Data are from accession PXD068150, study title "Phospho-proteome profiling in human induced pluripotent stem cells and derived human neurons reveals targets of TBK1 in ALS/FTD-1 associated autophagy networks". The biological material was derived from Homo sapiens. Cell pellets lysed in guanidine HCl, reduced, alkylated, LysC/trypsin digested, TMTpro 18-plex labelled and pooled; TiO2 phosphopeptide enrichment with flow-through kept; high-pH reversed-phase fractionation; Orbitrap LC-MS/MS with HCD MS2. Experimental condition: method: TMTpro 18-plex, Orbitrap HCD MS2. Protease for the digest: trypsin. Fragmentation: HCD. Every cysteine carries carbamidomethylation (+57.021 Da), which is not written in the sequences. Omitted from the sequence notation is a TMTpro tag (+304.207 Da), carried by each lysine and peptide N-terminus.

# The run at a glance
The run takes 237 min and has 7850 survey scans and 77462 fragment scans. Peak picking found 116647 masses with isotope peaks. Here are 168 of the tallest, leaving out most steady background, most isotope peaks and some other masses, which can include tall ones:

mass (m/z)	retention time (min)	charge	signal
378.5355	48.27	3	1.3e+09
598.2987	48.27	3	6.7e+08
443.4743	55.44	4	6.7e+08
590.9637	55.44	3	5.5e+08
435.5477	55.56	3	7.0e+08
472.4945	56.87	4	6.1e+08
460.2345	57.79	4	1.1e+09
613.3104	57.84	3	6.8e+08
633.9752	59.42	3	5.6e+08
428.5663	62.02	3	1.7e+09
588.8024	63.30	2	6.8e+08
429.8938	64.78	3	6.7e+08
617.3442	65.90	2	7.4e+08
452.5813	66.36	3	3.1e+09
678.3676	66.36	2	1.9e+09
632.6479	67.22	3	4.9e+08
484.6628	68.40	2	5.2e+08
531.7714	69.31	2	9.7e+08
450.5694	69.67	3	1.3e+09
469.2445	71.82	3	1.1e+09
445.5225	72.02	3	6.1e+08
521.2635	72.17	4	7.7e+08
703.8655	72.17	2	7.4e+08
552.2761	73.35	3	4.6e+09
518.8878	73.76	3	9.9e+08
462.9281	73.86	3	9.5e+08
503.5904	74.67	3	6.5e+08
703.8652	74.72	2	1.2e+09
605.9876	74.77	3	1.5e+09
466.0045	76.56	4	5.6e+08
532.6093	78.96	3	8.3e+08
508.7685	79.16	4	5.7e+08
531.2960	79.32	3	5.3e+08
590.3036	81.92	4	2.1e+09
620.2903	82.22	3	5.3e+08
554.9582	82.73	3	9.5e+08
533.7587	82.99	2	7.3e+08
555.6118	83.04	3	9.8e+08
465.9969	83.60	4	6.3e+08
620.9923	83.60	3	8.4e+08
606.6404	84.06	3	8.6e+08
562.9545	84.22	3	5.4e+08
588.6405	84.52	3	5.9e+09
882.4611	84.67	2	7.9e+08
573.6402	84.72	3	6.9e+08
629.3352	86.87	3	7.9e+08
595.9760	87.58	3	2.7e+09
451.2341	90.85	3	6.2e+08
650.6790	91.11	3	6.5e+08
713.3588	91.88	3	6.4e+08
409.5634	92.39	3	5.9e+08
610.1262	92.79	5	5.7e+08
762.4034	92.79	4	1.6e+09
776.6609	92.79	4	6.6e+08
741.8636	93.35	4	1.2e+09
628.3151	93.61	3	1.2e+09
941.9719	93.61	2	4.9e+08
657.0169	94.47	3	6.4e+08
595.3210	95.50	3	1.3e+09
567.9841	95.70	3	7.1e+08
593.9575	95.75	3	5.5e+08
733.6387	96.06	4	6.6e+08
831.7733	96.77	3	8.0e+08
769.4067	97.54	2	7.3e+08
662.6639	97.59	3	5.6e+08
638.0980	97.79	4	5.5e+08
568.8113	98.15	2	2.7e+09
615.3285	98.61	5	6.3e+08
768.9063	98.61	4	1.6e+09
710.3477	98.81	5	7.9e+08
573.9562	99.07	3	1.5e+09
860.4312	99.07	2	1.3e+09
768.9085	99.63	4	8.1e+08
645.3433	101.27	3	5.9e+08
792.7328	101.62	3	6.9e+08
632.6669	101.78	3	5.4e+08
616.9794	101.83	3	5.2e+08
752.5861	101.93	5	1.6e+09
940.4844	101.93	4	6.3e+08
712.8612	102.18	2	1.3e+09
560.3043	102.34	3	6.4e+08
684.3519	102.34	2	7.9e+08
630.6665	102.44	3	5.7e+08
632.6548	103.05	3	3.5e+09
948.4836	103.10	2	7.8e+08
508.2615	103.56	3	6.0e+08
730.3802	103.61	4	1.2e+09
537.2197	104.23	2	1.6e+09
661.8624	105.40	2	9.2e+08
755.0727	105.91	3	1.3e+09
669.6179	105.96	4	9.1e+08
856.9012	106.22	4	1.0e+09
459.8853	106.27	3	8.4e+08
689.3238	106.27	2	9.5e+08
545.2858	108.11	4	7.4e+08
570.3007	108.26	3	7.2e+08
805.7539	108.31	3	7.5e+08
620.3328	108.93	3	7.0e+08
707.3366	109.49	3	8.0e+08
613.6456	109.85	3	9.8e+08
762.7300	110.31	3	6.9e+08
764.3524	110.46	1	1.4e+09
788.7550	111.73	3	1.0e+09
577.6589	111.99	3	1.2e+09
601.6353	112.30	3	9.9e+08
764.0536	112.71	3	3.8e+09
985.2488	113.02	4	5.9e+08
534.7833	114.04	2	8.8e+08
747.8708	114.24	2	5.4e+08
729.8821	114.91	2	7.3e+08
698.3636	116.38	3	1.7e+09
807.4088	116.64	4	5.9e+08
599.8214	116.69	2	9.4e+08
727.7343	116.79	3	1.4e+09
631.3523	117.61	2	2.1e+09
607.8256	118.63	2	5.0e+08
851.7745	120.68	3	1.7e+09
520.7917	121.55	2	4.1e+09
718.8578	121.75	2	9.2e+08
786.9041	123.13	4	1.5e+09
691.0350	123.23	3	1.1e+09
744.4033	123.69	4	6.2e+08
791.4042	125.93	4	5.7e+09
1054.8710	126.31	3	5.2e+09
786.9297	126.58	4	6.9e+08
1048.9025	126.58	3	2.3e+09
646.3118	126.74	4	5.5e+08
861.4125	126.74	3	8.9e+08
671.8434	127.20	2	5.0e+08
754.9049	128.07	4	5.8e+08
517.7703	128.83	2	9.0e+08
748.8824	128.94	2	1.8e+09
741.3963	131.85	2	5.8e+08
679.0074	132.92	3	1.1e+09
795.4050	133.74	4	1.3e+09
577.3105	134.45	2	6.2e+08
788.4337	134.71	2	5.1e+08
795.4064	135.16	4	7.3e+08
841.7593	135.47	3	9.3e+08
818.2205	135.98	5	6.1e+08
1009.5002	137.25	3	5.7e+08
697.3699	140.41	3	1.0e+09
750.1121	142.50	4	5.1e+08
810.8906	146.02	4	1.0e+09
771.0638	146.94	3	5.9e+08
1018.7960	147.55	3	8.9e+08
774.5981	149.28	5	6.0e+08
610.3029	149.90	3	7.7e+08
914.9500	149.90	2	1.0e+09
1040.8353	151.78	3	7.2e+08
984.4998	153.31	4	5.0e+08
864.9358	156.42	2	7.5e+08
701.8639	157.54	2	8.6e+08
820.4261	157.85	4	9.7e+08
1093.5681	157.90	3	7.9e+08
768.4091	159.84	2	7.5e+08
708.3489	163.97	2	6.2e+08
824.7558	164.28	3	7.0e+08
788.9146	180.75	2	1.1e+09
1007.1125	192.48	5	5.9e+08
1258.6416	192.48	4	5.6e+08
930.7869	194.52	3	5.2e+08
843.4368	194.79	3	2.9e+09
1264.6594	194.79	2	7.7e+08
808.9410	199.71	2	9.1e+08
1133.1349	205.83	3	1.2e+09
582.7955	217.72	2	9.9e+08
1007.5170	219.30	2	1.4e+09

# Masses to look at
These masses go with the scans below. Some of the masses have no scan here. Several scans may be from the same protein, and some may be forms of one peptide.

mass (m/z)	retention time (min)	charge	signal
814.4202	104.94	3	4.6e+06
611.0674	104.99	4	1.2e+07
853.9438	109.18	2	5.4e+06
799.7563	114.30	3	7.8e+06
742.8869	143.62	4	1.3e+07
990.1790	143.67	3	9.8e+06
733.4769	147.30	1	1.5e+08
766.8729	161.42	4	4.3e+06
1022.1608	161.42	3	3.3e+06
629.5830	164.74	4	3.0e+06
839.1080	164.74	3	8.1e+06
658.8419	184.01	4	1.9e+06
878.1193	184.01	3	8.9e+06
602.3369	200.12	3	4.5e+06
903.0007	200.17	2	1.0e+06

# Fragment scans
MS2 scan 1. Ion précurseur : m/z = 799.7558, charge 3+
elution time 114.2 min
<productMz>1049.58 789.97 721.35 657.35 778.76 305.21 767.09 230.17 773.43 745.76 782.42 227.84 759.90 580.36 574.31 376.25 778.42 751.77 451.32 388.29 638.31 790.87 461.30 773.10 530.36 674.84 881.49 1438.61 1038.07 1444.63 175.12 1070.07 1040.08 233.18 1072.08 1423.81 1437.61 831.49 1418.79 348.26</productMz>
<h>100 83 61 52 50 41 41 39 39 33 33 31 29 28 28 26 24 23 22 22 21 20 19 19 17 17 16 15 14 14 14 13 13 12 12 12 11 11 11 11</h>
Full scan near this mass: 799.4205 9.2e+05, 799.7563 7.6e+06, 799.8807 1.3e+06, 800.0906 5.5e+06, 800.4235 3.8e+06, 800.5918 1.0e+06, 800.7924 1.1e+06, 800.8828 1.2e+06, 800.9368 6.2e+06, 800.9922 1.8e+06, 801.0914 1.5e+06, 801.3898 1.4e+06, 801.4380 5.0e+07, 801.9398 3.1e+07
Peaks accounted for: {"y(1)": 451.32, "y(2)": 580.36, "y(4)": 782.42, "y(5)": 881.49, "y(7)": 1049.58, "y(9)^2+": 789.97, "b(1)": 376.25, "b(3)": 638.31, "b(6)^2+": 674.84, "y(10)-H3PO4^2+": 831.49, "b(3)-CH4SO": 574.31, "b(4)-H3PO4": 721.35, "b(8)-H3PO4": 1418.79, "a(1)": 348.26, "prec-H3PO4^3+": 767.09, "prec-CH4SO^3+": 778.42, "int(PK)": 530.36, "whole tag": 305.21, "prec-CH4SO^3+ M+1": 778.76}
Candidates:
1. AM[Oxidation]DT[Phospho]PKPAVSDEK [0.99]
From: Proliferation marker protein Ki-67 (MKI67, P46013)

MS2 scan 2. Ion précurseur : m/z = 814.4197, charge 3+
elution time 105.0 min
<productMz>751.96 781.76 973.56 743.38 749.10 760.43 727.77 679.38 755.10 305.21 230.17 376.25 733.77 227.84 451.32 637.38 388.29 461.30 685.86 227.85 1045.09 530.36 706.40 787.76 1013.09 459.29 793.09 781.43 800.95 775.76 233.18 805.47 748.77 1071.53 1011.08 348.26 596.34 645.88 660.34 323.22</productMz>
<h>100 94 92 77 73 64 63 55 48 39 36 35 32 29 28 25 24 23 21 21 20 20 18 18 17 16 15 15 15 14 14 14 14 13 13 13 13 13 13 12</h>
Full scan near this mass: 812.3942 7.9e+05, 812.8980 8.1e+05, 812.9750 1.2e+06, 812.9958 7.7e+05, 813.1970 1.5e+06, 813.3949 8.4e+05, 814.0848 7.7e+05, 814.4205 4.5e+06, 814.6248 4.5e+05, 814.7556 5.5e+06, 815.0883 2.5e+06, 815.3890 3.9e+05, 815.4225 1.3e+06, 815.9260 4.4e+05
Peaks accounted for: {"y(1)": 451.32, "y(3)": 637.38, "y(7)": 1071.53, "y(9)^2+": 800.95, "b(1)": 376.25, "b(3)": 660.34, "b(6)^2+": 685.86, "y(4)-H3PO4": 706.40, "y(5)-H3PO4": 805.47, "y(7)-H3PO4": 973.56, "y(9)-H3PO4^2+": 751.96, "b(2)-CH4SO": 459.29, "b(3)-CH4SO": 596.34, "b(4)-H3PO4": 743.38, "a(1)": 348.26, "prec-H3PO4^3+": 781.76, "prec-CH4SO^3+": 793.09, "int(PK)": 530.36, "whole tag": 305.21}
Candidates:
1. AM[Oxidation]HT[Phospho]PKPAVS[Phospho]GEK [0.99]
From: Proliferation marker protein Ki-67 (MKI67, P46013)

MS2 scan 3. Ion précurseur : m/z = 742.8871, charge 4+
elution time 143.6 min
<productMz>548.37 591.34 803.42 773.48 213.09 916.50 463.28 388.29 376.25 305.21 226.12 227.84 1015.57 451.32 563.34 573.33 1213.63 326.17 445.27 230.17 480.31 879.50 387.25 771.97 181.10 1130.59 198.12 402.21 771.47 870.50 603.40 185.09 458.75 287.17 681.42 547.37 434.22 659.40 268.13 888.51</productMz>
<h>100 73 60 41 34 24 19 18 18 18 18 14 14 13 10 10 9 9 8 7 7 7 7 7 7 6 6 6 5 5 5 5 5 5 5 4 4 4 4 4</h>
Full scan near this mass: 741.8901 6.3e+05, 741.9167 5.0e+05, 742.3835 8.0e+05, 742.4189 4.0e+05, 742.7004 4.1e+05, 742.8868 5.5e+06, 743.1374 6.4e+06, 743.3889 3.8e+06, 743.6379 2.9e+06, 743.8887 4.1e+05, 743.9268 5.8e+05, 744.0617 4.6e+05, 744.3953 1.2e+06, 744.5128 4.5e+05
Peaks accounted for: {"y(1)": 451.32, "y(2)": 548.37, "y(4)": 773.48, "y(4)^2+": 387.25, "y(5)^2+": 603.40, "b(1)": 376.25, "b(2)": 463.28, "b(3)": 591.34, "b(5)": 803.42, "b(6)": 916.50, "b(7)": 1015.57, "b(8)": 1130.59, "y(3)-NH3": 659.40, "y(7)-H3PO4^2+": 681.42, "b(2)-H2O": 445.27, "b(3)-H2O": 573.33, "b(9)-H3PO4": 1213.63, "a(3)": 563.34, "a(6)": 888.51, "int(PD-CO)": 185.09, "int(QP-CO)": 198.12, "int(PD)": 213.09, "int(QP)": 226.12, "int(PDL)": 326.17, "whole tag": 305.21}
Candidates:
1. ASQPDLVDT[Phospho]PTSS[Phospho]KPQPK [0.50]
2. ASQPDLVDT[Phospho]PTS[Phospho]SKPQPK [0.30]
3. ASQPDLVDTPT[Phospho]SS[Phospho]KPQPK [0.10]
4. ASQPDLVDTPT[Phospho]S[Phospho]SKPQPK [0.05]
Same sequence; the site is what is uncertain.
From: Proliferation marker protein Ki-67 (MKI67, P46013)

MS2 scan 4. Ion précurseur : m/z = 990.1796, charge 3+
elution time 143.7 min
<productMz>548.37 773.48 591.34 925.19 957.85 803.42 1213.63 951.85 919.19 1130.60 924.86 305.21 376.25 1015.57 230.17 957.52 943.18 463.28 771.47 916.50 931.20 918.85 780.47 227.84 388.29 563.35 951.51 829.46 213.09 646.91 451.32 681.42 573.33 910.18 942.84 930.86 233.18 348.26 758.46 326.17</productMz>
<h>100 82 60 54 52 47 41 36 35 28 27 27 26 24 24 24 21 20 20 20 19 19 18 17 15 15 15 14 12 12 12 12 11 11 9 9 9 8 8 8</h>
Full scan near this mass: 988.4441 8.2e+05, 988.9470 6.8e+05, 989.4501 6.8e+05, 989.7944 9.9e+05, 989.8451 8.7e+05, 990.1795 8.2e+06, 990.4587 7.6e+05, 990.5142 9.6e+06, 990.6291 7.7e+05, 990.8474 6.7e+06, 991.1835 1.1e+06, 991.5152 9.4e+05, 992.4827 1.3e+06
Peaks accounted for: {"y(1)": 451.32, "y(2)": 548.37, "y(4)": 773.48, "y(6)^2+": 646.91, "y(9)^2+": 829.46, "b(1)": 376.25, "b(2)": 463.28, "b(3)": 591.34, "b(5)": 803.42, "b(6)": 916.50, "b(7)": 1015.57, "b(8)": 1130.60, "y(7)-H3PO4^2+": 681.42, "y(9)-H3PO4^2+": 780.47, "b(3)-H2O": 573.33, "b(9)-H3PO4": 1213.63, "a(1)": 348.26, "a(3)": 563.35, "prec-H3PO4^3+": 957.52, "int(PD)": 213.09, "int(PDL)": 326.17, "whole tag": 305.21, "prec-H3PO4^3+ M+1": 957.85}
Candidates:
1. ASQPDLVDT[Phospho]PTS[Phospho]SKPQPK [0.80]
2. ASQPDLVDT[Phospho]PTSS[Phospho]KPQPK [0.15]
3. ASQPDLVDT[Phospho]PT[Phospho]SSKPQPK [0.05]
Same sequence; the site is what is uncertain.
From: Proliferation marker protein Ki-67 (MKI67, P46013)

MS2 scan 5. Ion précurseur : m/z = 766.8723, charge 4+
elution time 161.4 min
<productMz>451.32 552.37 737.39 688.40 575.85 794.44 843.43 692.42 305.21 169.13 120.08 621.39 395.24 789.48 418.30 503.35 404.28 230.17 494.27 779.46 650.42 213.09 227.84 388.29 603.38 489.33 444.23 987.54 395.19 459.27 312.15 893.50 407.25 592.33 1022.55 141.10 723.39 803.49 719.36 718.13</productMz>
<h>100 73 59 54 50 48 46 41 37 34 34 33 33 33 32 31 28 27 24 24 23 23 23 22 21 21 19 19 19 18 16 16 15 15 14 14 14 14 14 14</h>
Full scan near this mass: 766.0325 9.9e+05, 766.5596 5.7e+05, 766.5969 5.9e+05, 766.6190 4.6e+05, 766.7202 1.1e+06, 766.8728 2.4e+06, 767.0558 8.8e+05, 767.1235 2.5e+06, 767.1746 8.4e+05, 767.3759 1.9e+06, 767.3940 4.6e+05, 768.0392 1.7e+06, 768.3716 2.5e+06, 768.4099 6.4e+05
Peaks accounted for: {"y(1)": 451.32, "y(2)": 552.37, "y(3)": 719.36, "y(5)^2+": 444.23, "b(1)": 418.30, "b(2)": 489.33, "b(7)^2+": 737.39, "b(9)^2+": 843.43, "y(3)-H3PO4": 621.39, "y(4)-H3PO4": 692.42, "y(5)-H3PO4": 789.48, "y(5)-H3PO4^2+": 395.24, "b(5)-H3PO4^2+": 575.85, "b(7)-H3PO4^2+": 688.40, "b(9)-H3PO4^2+": 794.44, "int(PD)": 213.09, "int(DPV)": 312.15, "whole tag": 305.21}
Candidates:
1. IACKS[Phospho]PQPDPVDT[Phospho]PAS[Phospho]TK [0.98]
From: Proliferation marker protein Ki-67 (MKI67, P46013)

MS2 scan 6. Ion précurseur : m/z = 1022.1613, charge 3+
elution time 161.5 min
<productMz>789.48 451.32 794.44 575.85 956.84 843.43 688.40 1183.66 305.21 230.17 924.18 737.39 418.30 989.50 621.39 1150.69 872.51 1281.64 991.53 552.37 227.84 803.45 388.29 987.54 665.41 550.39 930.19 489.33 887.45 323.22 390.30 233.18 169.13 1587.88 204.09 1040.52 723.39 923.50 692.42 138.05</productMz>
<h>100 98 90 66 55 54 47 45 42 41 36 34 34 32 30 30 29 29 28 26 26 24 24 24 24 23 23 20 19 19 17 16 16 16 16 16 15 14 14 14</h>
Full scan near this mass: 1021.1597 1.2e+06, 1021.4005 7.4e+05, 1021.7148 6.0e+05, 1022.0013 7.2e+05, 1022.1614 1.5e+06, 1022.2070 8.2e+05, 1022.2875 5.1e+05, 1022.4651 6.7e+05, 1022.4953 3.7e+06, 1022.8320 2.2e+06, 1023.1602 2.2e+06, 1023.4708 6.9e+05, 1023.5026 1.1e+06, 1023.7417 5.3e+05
The same neutral mass as scan 5, in a different charge state and at about the same time. Recurring here: that scan's b(1), b(2), b(7)^2+, b(9)^2+, y(1) and y(2).
Peaks accounted for: {"y(1)": 451.32, "y(2)": 552.37, "y(5)": 887.45, "b(1)": 418.30, "b(2)": 489.33, "b(7)^2+": 737.39, "b(9)^2+": 843.43, "y(3)-H3PO4": 621.39, "y(4)-H3PO4": 692.42, "y(5)-H3PO4": 789.48, "y(9)-H3PO4": 1281.64, "b(5)-H3PO4": 1150.69, "b(5)-H3PO4^2+": 575.85, "b(7)-H3PO4^2+": 688.40, "b(9)-H3PO4": 1587.88, "b(9)-H3PO4^2+": 794.44, "b(13)-H3PO4^2+": 1040.52, "a(1)": 390.30, "prec-H3PO4^3+": 989.50, "whole tag": 305.21}
Candidates:
1. IACKS[Phospho]PQPDPVDT[Phospho]PAS[Phospho]TK [0.95]
From: Proliferation marker protein Ki-67 (MKI67, P46013)

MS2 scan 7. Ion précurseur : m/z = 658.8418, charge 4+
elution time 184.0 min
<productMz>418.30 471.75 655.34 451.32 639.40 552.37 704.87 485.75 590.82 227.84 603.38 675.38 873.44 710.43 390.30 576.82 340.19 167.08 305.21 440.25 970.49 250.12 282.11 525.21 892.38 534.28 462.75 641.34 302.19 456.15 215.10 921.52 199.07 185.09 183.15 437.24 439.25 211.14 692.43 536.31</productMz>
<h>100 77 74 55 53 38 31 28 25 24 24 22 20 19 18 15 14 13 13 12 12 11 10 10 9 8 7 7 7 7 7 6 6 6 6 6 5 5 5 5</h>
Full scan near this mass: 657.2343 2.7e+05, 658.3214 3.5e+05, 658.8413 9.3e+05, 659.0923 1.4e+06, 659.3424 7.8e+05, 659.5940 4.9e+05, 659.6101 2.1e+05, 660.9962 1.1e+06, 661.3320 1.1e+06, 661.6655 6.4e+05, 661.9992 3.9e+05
Peaks accounted for: {"y(1)": 451.32, "y(2)": 552.37, "y(3)": 639.40, "y(4)": 710.43, "b(1)": 418.30, "b(3)": 675.38, "y(4)-H2O": 692.43, "b(5)-H3PO4": 873.44, "b(6)-H3PO4": 970.49, "a(1)": 390.30, "int(PL-CO)": 183.15, "int(PL)": 211.14, "int(VD)": 215.10, "int(PLE)": 340.19, "int(PPLE)": 437.24, "int(PLEV)": 439.25, "int(PPLEV)": 536.31, "whole tag": 305.21}
Candidates:
1. IPCES[Phospho]PPLEVVDTTASTK [0.90]
From: Proliferation marker protein Ki-67 (MKI67, P46013)

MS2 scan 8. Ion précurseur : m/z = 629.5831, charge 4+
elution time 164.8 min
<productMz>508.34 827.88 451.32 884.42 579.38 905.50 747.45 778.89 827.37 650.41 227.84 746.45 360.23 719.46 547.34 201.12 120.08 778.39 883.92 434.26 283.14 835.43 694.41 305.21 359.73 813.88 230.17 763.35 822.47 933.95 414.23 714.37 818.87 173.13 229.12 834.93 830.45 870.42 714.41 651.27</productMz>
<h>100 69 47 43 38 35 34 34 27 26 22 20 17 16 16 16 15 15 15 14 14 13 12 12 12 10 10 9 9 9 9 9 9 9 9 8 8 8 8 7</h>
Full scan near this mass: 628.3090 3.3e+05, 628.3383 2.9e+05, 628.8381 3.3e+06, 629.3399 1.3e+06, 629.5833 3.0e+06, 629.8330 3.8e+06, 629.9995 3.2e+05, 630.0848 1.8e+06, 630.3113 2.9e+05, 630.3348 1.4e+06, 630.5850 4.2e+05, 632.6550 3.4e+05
Peaks accounted for: {"y(1)": 451.32, "y(2)": 508.34, "y(3)": 579.38, "y(4)": 650.41, "b(1)": 434.26, "b(2)": 547.34, "b(3)": 694.41, "b(4)": 822.47, "b(11)^2+": 827.37, "b(12)^2+": 883.92, "b(5)-H3PO4": 905.50, "b(11)-H3PO4^2+": 778.39, "b(12)-H3PO4^2+": 834.93, "int(PGHTEE)": 651.27, "imm(F)": 120.08, "whole tag": 305.21, "b(12)-H3PO4^2+ M+1": 835.43}
Candidates:
1. ELFQT[Phospho]PGHTEELVAAGK [0.90]
2. ELFQTPGHT[Phospho]EELVAAGK [0.05]
Same sequence; the site is what is uncertain.
From: Proliferation marker protein Ki-67 (MKI67, P46013)

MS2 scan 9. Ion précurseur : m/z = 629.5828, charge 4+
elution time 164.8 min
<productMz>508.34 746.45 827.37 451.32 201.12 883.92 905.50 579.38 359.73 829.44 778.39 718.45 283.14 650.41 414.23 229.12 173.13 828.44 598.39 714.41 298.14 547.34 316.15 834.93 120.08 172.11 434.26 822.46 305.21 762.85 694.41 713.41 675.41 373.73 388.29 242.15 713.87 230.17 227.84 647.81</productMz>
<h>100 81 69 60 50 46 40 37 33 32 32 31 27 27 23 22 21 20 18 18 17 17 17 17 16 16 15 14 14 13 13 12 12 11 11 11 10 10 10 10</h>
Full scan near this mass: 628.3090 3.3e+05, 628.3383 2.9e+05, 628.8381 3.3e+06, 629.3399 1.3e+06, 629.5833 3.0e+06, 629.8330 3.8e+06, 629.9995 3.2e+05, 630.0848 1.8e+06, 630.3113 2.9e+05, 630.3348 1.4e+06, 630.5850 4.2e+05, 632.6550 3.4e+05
The same precursor as scan 8 and at about the same time. The peaks in common include that scan's b(3), b(4), b(11)^2+, b(12)^2+, y(1), y(2), y(3) and y(4).
Peaks accounted for: {"y(1)": 451.32, "y(2)": 508.34, "y(3)": 579.38, "y(4)": 650.41, "b(1)": 434.26, "b(2)": 547.34, "b(3)": 694.41, "b(4)": 822.46, "b(8)^2+": 647.81, "b(10)^2+": 762.85, "b(11)^2+": 827.37, "b(12)^2+": 883.92, "b(5)-H3PO4": 905.50, "b(10)-H3PO4^2+": 713.87, "b(11)-H3PO4^2+": 778.39, "b(12)-H3PO4^2+": 834.93, "int(VAA)": 242.15, "imm(F)": 120.08, "whole tag": 305.21}
Candidates:
1. ELFQT[Phospho]PGHTEELVAAGK [0.98]
From: Proliferation marker protein Ki-67 (MKI67, P46013)

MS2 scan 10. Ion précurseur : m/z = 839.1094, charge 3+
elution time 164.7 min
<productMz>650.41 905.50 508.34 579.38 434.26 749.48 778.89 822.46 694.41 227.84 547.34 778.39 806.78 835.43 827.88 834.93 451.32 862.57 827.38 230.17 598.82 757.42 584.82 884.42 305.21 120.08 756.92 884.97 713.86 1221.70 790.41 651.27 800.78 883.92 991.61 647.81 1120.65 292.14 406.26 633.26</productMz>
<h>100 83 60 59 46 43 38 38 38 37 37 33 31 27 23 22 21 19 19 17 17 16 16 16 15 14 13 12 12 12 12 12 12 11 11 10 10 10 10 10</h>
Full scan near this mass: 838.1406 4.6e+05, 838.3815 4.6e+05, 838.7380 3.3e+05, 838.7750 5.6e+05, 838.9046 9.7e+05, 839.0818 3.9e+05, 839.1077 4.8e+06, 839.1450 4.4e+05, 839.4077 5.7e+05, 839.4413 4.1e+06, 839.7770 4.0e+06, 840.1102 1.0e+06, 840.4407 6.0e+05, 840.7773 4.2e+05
Same neutral mass as scan 8, in a different charge state and at about the same time. Shared peaks include scan 8's b(3), b(4), b(11)^2+, b(12)^2+, y(1), y(2), y(3) and y(4).
Peaks accounted for: {"y(1)": 451.32, "y(2)": 508.34, "y(3)": 579.38, "y(4)": 650.41, "y(5)": 749.48, "y(6)": 862.57, "y(7)": 991.61, "y(8)": 1120.65, "y(9)": 1221.70, "y(12)^2+": 756.92, "b(1)": 434.26, "b(2)": 547.34, "b(3)": 694.41, "b(4)": 822.46, "b(8)^2+": 647.81, "b(11)^2+": 827.38, "b(12)^2+": 883.92, "b(5)-H3PO4": 905.50, "b(8)-H3PO4^2+": 598.82, "b(10)-H3PO4^2+": 713.86, "b(11)-H3PO4^2+": 778.39, "b(12)-H3PO4^2+": 834.93, "a(1)": 406.26, "int(PGH)": 292.14, "int(PGHTEE)": 651.27, "imm(F)": 120.08, "whole tag": 305.21, "y(12)^2+ M+1": 757.42, "b(11)-H3PO4^2+ M+1": 778.89, "b(11)^2+ M+1": 827.88, "b(12)-H3PO4^2+ M+1": 835.43, "b(12)^2+ M+1": 884.42}
Candidates:
1. ELFQT[Phospho]PGHTEELVAAGK [0.99]
From: Proliferation marker protein Ki-67 (MKI67, P46013)

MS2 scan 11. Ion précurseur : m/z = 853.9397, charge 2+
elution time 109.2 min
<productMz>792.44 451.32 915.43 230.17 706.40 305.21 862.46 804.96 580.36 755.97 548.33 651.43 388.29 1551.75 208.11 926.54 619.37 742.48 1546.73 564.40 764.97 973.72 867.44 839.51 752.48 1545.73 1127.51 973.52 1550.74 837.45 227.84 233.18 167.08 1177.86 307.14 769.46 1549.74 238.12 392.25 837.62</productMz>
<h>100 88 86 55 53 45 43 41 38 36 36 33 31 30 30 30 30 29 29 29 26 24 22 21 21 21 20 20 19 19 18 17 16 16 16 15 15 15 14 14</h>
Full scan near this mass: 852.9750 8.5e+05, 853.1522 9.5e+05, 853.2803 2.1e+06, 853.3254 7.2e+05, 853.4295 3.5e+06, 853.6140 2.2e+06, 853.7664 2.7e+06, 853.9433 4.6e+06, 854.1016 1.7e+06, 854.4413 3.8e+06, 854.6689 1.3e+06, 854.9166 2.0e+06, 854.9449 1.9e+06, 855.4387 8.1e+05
Peaks accounted for: {"y(1)": 451.32, "y(2)": 580.36, "y(4)": 792.44, "b(1)": 392.25, "b(6)": 915.43, "b(8)": 1127.51, "whole tag": 305.21}
Candidates:
1. SSFSSDPDEK [0.90]
From: Proliferation marker protein Ki-67 (MKI67, P46013)

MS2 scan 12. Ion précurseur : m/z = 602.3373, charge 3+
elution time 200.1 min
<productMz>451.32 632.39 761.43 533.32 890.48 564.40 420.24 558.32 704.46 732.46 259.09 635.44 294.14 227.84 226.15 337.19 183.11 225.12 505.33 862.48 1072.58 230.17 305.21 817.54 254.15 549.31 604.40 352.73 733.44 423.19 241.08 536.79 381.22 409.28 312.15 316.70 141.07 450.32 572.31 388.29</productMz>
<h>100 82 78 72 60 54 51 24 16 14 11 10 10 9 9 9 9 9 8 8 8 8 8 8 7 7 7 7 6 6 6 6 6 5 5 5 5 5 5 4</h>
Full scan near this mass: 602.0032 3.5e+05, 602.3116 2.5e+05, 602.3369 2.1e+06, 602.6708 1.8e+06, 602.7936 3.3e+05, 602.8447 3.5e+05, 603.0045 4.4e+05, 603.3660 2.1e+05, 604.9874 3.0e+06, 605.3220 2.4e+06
Peaks accounted for: {"y(1)": 451.32, "y(2)": 564.40, "y(3)": 635.44, "b(1)": 420.24, "b(2)": 533.32, "b(3)": 632.39, "b(4)": 761.43, "b(5)": 890.48, "y(4)-H3PO4": 704.46, "y(4)-H3PO4^2+": 352.73, "y(5)-H3PO4": 817.54, "y(5)-H3PO4^2+": 409.28, "b(7)-H3PO4": 1072.58, "a(2)": 505.33, "a(3)": 604.40, "a(4)": 733.44, "a(5)": 862.48, "int(EE-H2O)": 241.08, "int(EE)": 259.09, "whole tag": 305.21}
Candidates:
1. DIVEELS[Phospho]ALK [0.99]
From: Proliferation marker protein Ki-67 (MKI67, P46013)

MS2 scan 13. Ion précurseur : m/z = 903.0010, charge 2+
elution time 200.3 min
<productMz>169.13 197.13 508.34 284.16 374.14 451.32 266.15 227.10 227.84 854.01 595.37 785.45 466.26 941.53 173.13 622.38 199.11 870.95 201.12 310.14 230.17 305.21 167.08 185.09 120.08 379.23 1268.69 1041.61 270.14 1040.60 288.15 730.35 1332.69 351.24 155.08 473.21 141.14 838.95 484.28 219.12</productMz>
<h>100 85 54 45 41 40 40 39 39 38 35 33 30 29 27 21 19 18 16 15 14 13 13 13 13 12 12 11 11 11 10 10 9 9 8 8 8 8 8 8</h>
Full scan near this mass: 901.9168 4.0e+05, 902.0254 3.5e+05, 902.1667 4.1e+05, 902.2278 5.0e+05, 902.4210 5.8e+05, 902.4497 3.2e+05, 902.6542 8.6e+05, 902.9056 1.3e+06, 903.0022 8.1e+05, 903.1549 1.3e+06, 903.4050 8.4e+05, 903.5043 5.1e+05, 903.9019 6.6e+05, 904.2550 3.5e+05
Peaks accounted for: {"y(1)": 451.32, "prec-H3PO4^2+": 854.01, "whole tag": 305.21}
Candidates:
1. DIVEELS[Phospho]ALK [0.60]
From: Proliferation marker protein Ki-67 (MKI67, P46013), if the peptide is right

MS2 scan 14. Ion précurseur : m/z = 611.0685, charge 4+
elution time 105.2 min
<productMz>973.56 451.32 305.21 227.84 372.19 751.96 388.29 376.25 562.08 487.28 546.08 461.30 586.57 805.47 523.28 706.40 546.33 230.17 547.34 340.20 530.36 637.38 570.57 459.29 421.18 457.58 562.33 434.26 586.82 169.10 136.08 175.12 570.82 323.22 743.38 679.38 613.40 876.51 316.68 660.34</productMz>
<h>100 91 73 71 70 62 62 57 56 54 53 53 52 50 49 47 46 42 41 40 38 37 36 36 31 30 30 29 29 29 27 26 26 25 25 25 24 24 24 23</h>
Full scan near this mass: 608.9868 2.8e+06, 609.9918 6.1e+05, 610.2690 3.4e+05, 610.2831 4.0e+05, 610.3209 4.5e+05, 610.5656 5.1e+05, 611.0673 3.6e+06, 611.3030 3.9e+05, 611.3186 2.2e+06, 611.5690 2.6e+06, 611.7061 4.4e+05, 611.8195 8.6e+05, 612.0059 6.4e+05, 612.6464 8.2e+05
Same neutral mass as scan 2, in a different charge state and at about the same time. Recurring here: scan 2's b(1), b(3), y(1) and y(3).
Peaks accounted for: {"y(1)": 451.32, "y(3)": 637.38, "b(1)": 376.25, "b(2)": 523.28, "b(3)": 660.34, "b(4)^2+": 421.18, "b(6)^3+": 457.58, "y(4)-H3PO4": 706.40, "y(5)-H3PO4": 805.47, "y(6)-H3PO4": 876.51, "y(7)-H3PO4": 973.56, "y(7)-H3PO4^2+": 487.28, "y(9)-H3PO4^2+": 751.96, "b(2)-CH4SO": 459.29, "b(4)-H3PO4": 743.38, "b(4)-H3PO4^2+": 372.19, "prec-H3PO4^4+": 586.57, "int(PA)": 169.10, "int(PK)": 530.36, "whole tag": 305.21, "prec-H3PO4^4+ M+1": 586.82}
Candidates:
1. AM[Oxidation]HT[Phospho]PKPAVS[Phospho]GEK [0.99]
From: Proliferation marker protein Ki-67 (MKI67, P46013)

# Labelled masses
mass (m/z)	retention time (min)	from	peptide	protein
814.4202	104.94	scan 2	AM[Oxidation]HT[Phospho]PKPAVS[Phospho]GEK	MKI67
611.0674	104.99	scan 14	AM[Oxidation]HT[Phospho]PKPAVS[Phospho]GEK	MKI67
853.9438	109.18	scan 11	SSFSSDPDEK	MKI67
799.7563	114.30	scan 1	AM[Oxidation]DT[Phospho]PKPAVSDEK	MKI67
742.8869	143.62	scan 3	ASQPDLVDT[Phospho]PTSS[Phospho]KPQPK (site uncertain)	MKI67
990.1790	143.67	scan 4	ASQPDLVDT[Phospho]PTS[Phospho]SKPQPK (site uncertain)	MKI67
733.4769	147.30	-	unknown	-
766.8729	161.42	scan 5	IACKS[Phospho]PQPDPVDT[Phospho]PAS[Phospho]TK	MKI67
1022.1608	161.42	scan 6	IACKS[Phospho]PQPDPVDT[Phospho]PAS[Phospho]TK	MKI67
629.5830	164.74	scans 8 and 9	ELFQT[Phospho]PGHTEELVAAGK	MKI67
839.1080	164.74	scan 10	ELFQT[Phospho]PGHTEELVAAGK	MKI67
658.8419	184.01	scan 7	IPCES[Phospho]PPLEVVDTTASTK	MKI67
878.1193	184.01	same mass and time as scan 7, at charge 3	IPCES[Phospho]PPLEVVDTTASTK	MKI67
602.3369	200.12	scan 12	DIVEELS[Phospho]ALK	MKI67
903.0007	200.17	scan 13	DIVEELS[Phospho]ALK (uncertain)	MKI67, if the peptide is right

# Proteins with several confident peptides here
- Scans 1, 2, 3, 4, 5, 6, 7, 8, 9, 10, 11, 12 and 14: 8 peptides of Proliferation marker protein Ki-67 (MKI67, P46013). These scans cover residues 127-136, 1229-1245, 1537-1549, 1739-1756, 2129-2138, 2340-2357, 2386-2398 and 2704-2721 of its 3256 residues. Scan 13 may belong here too.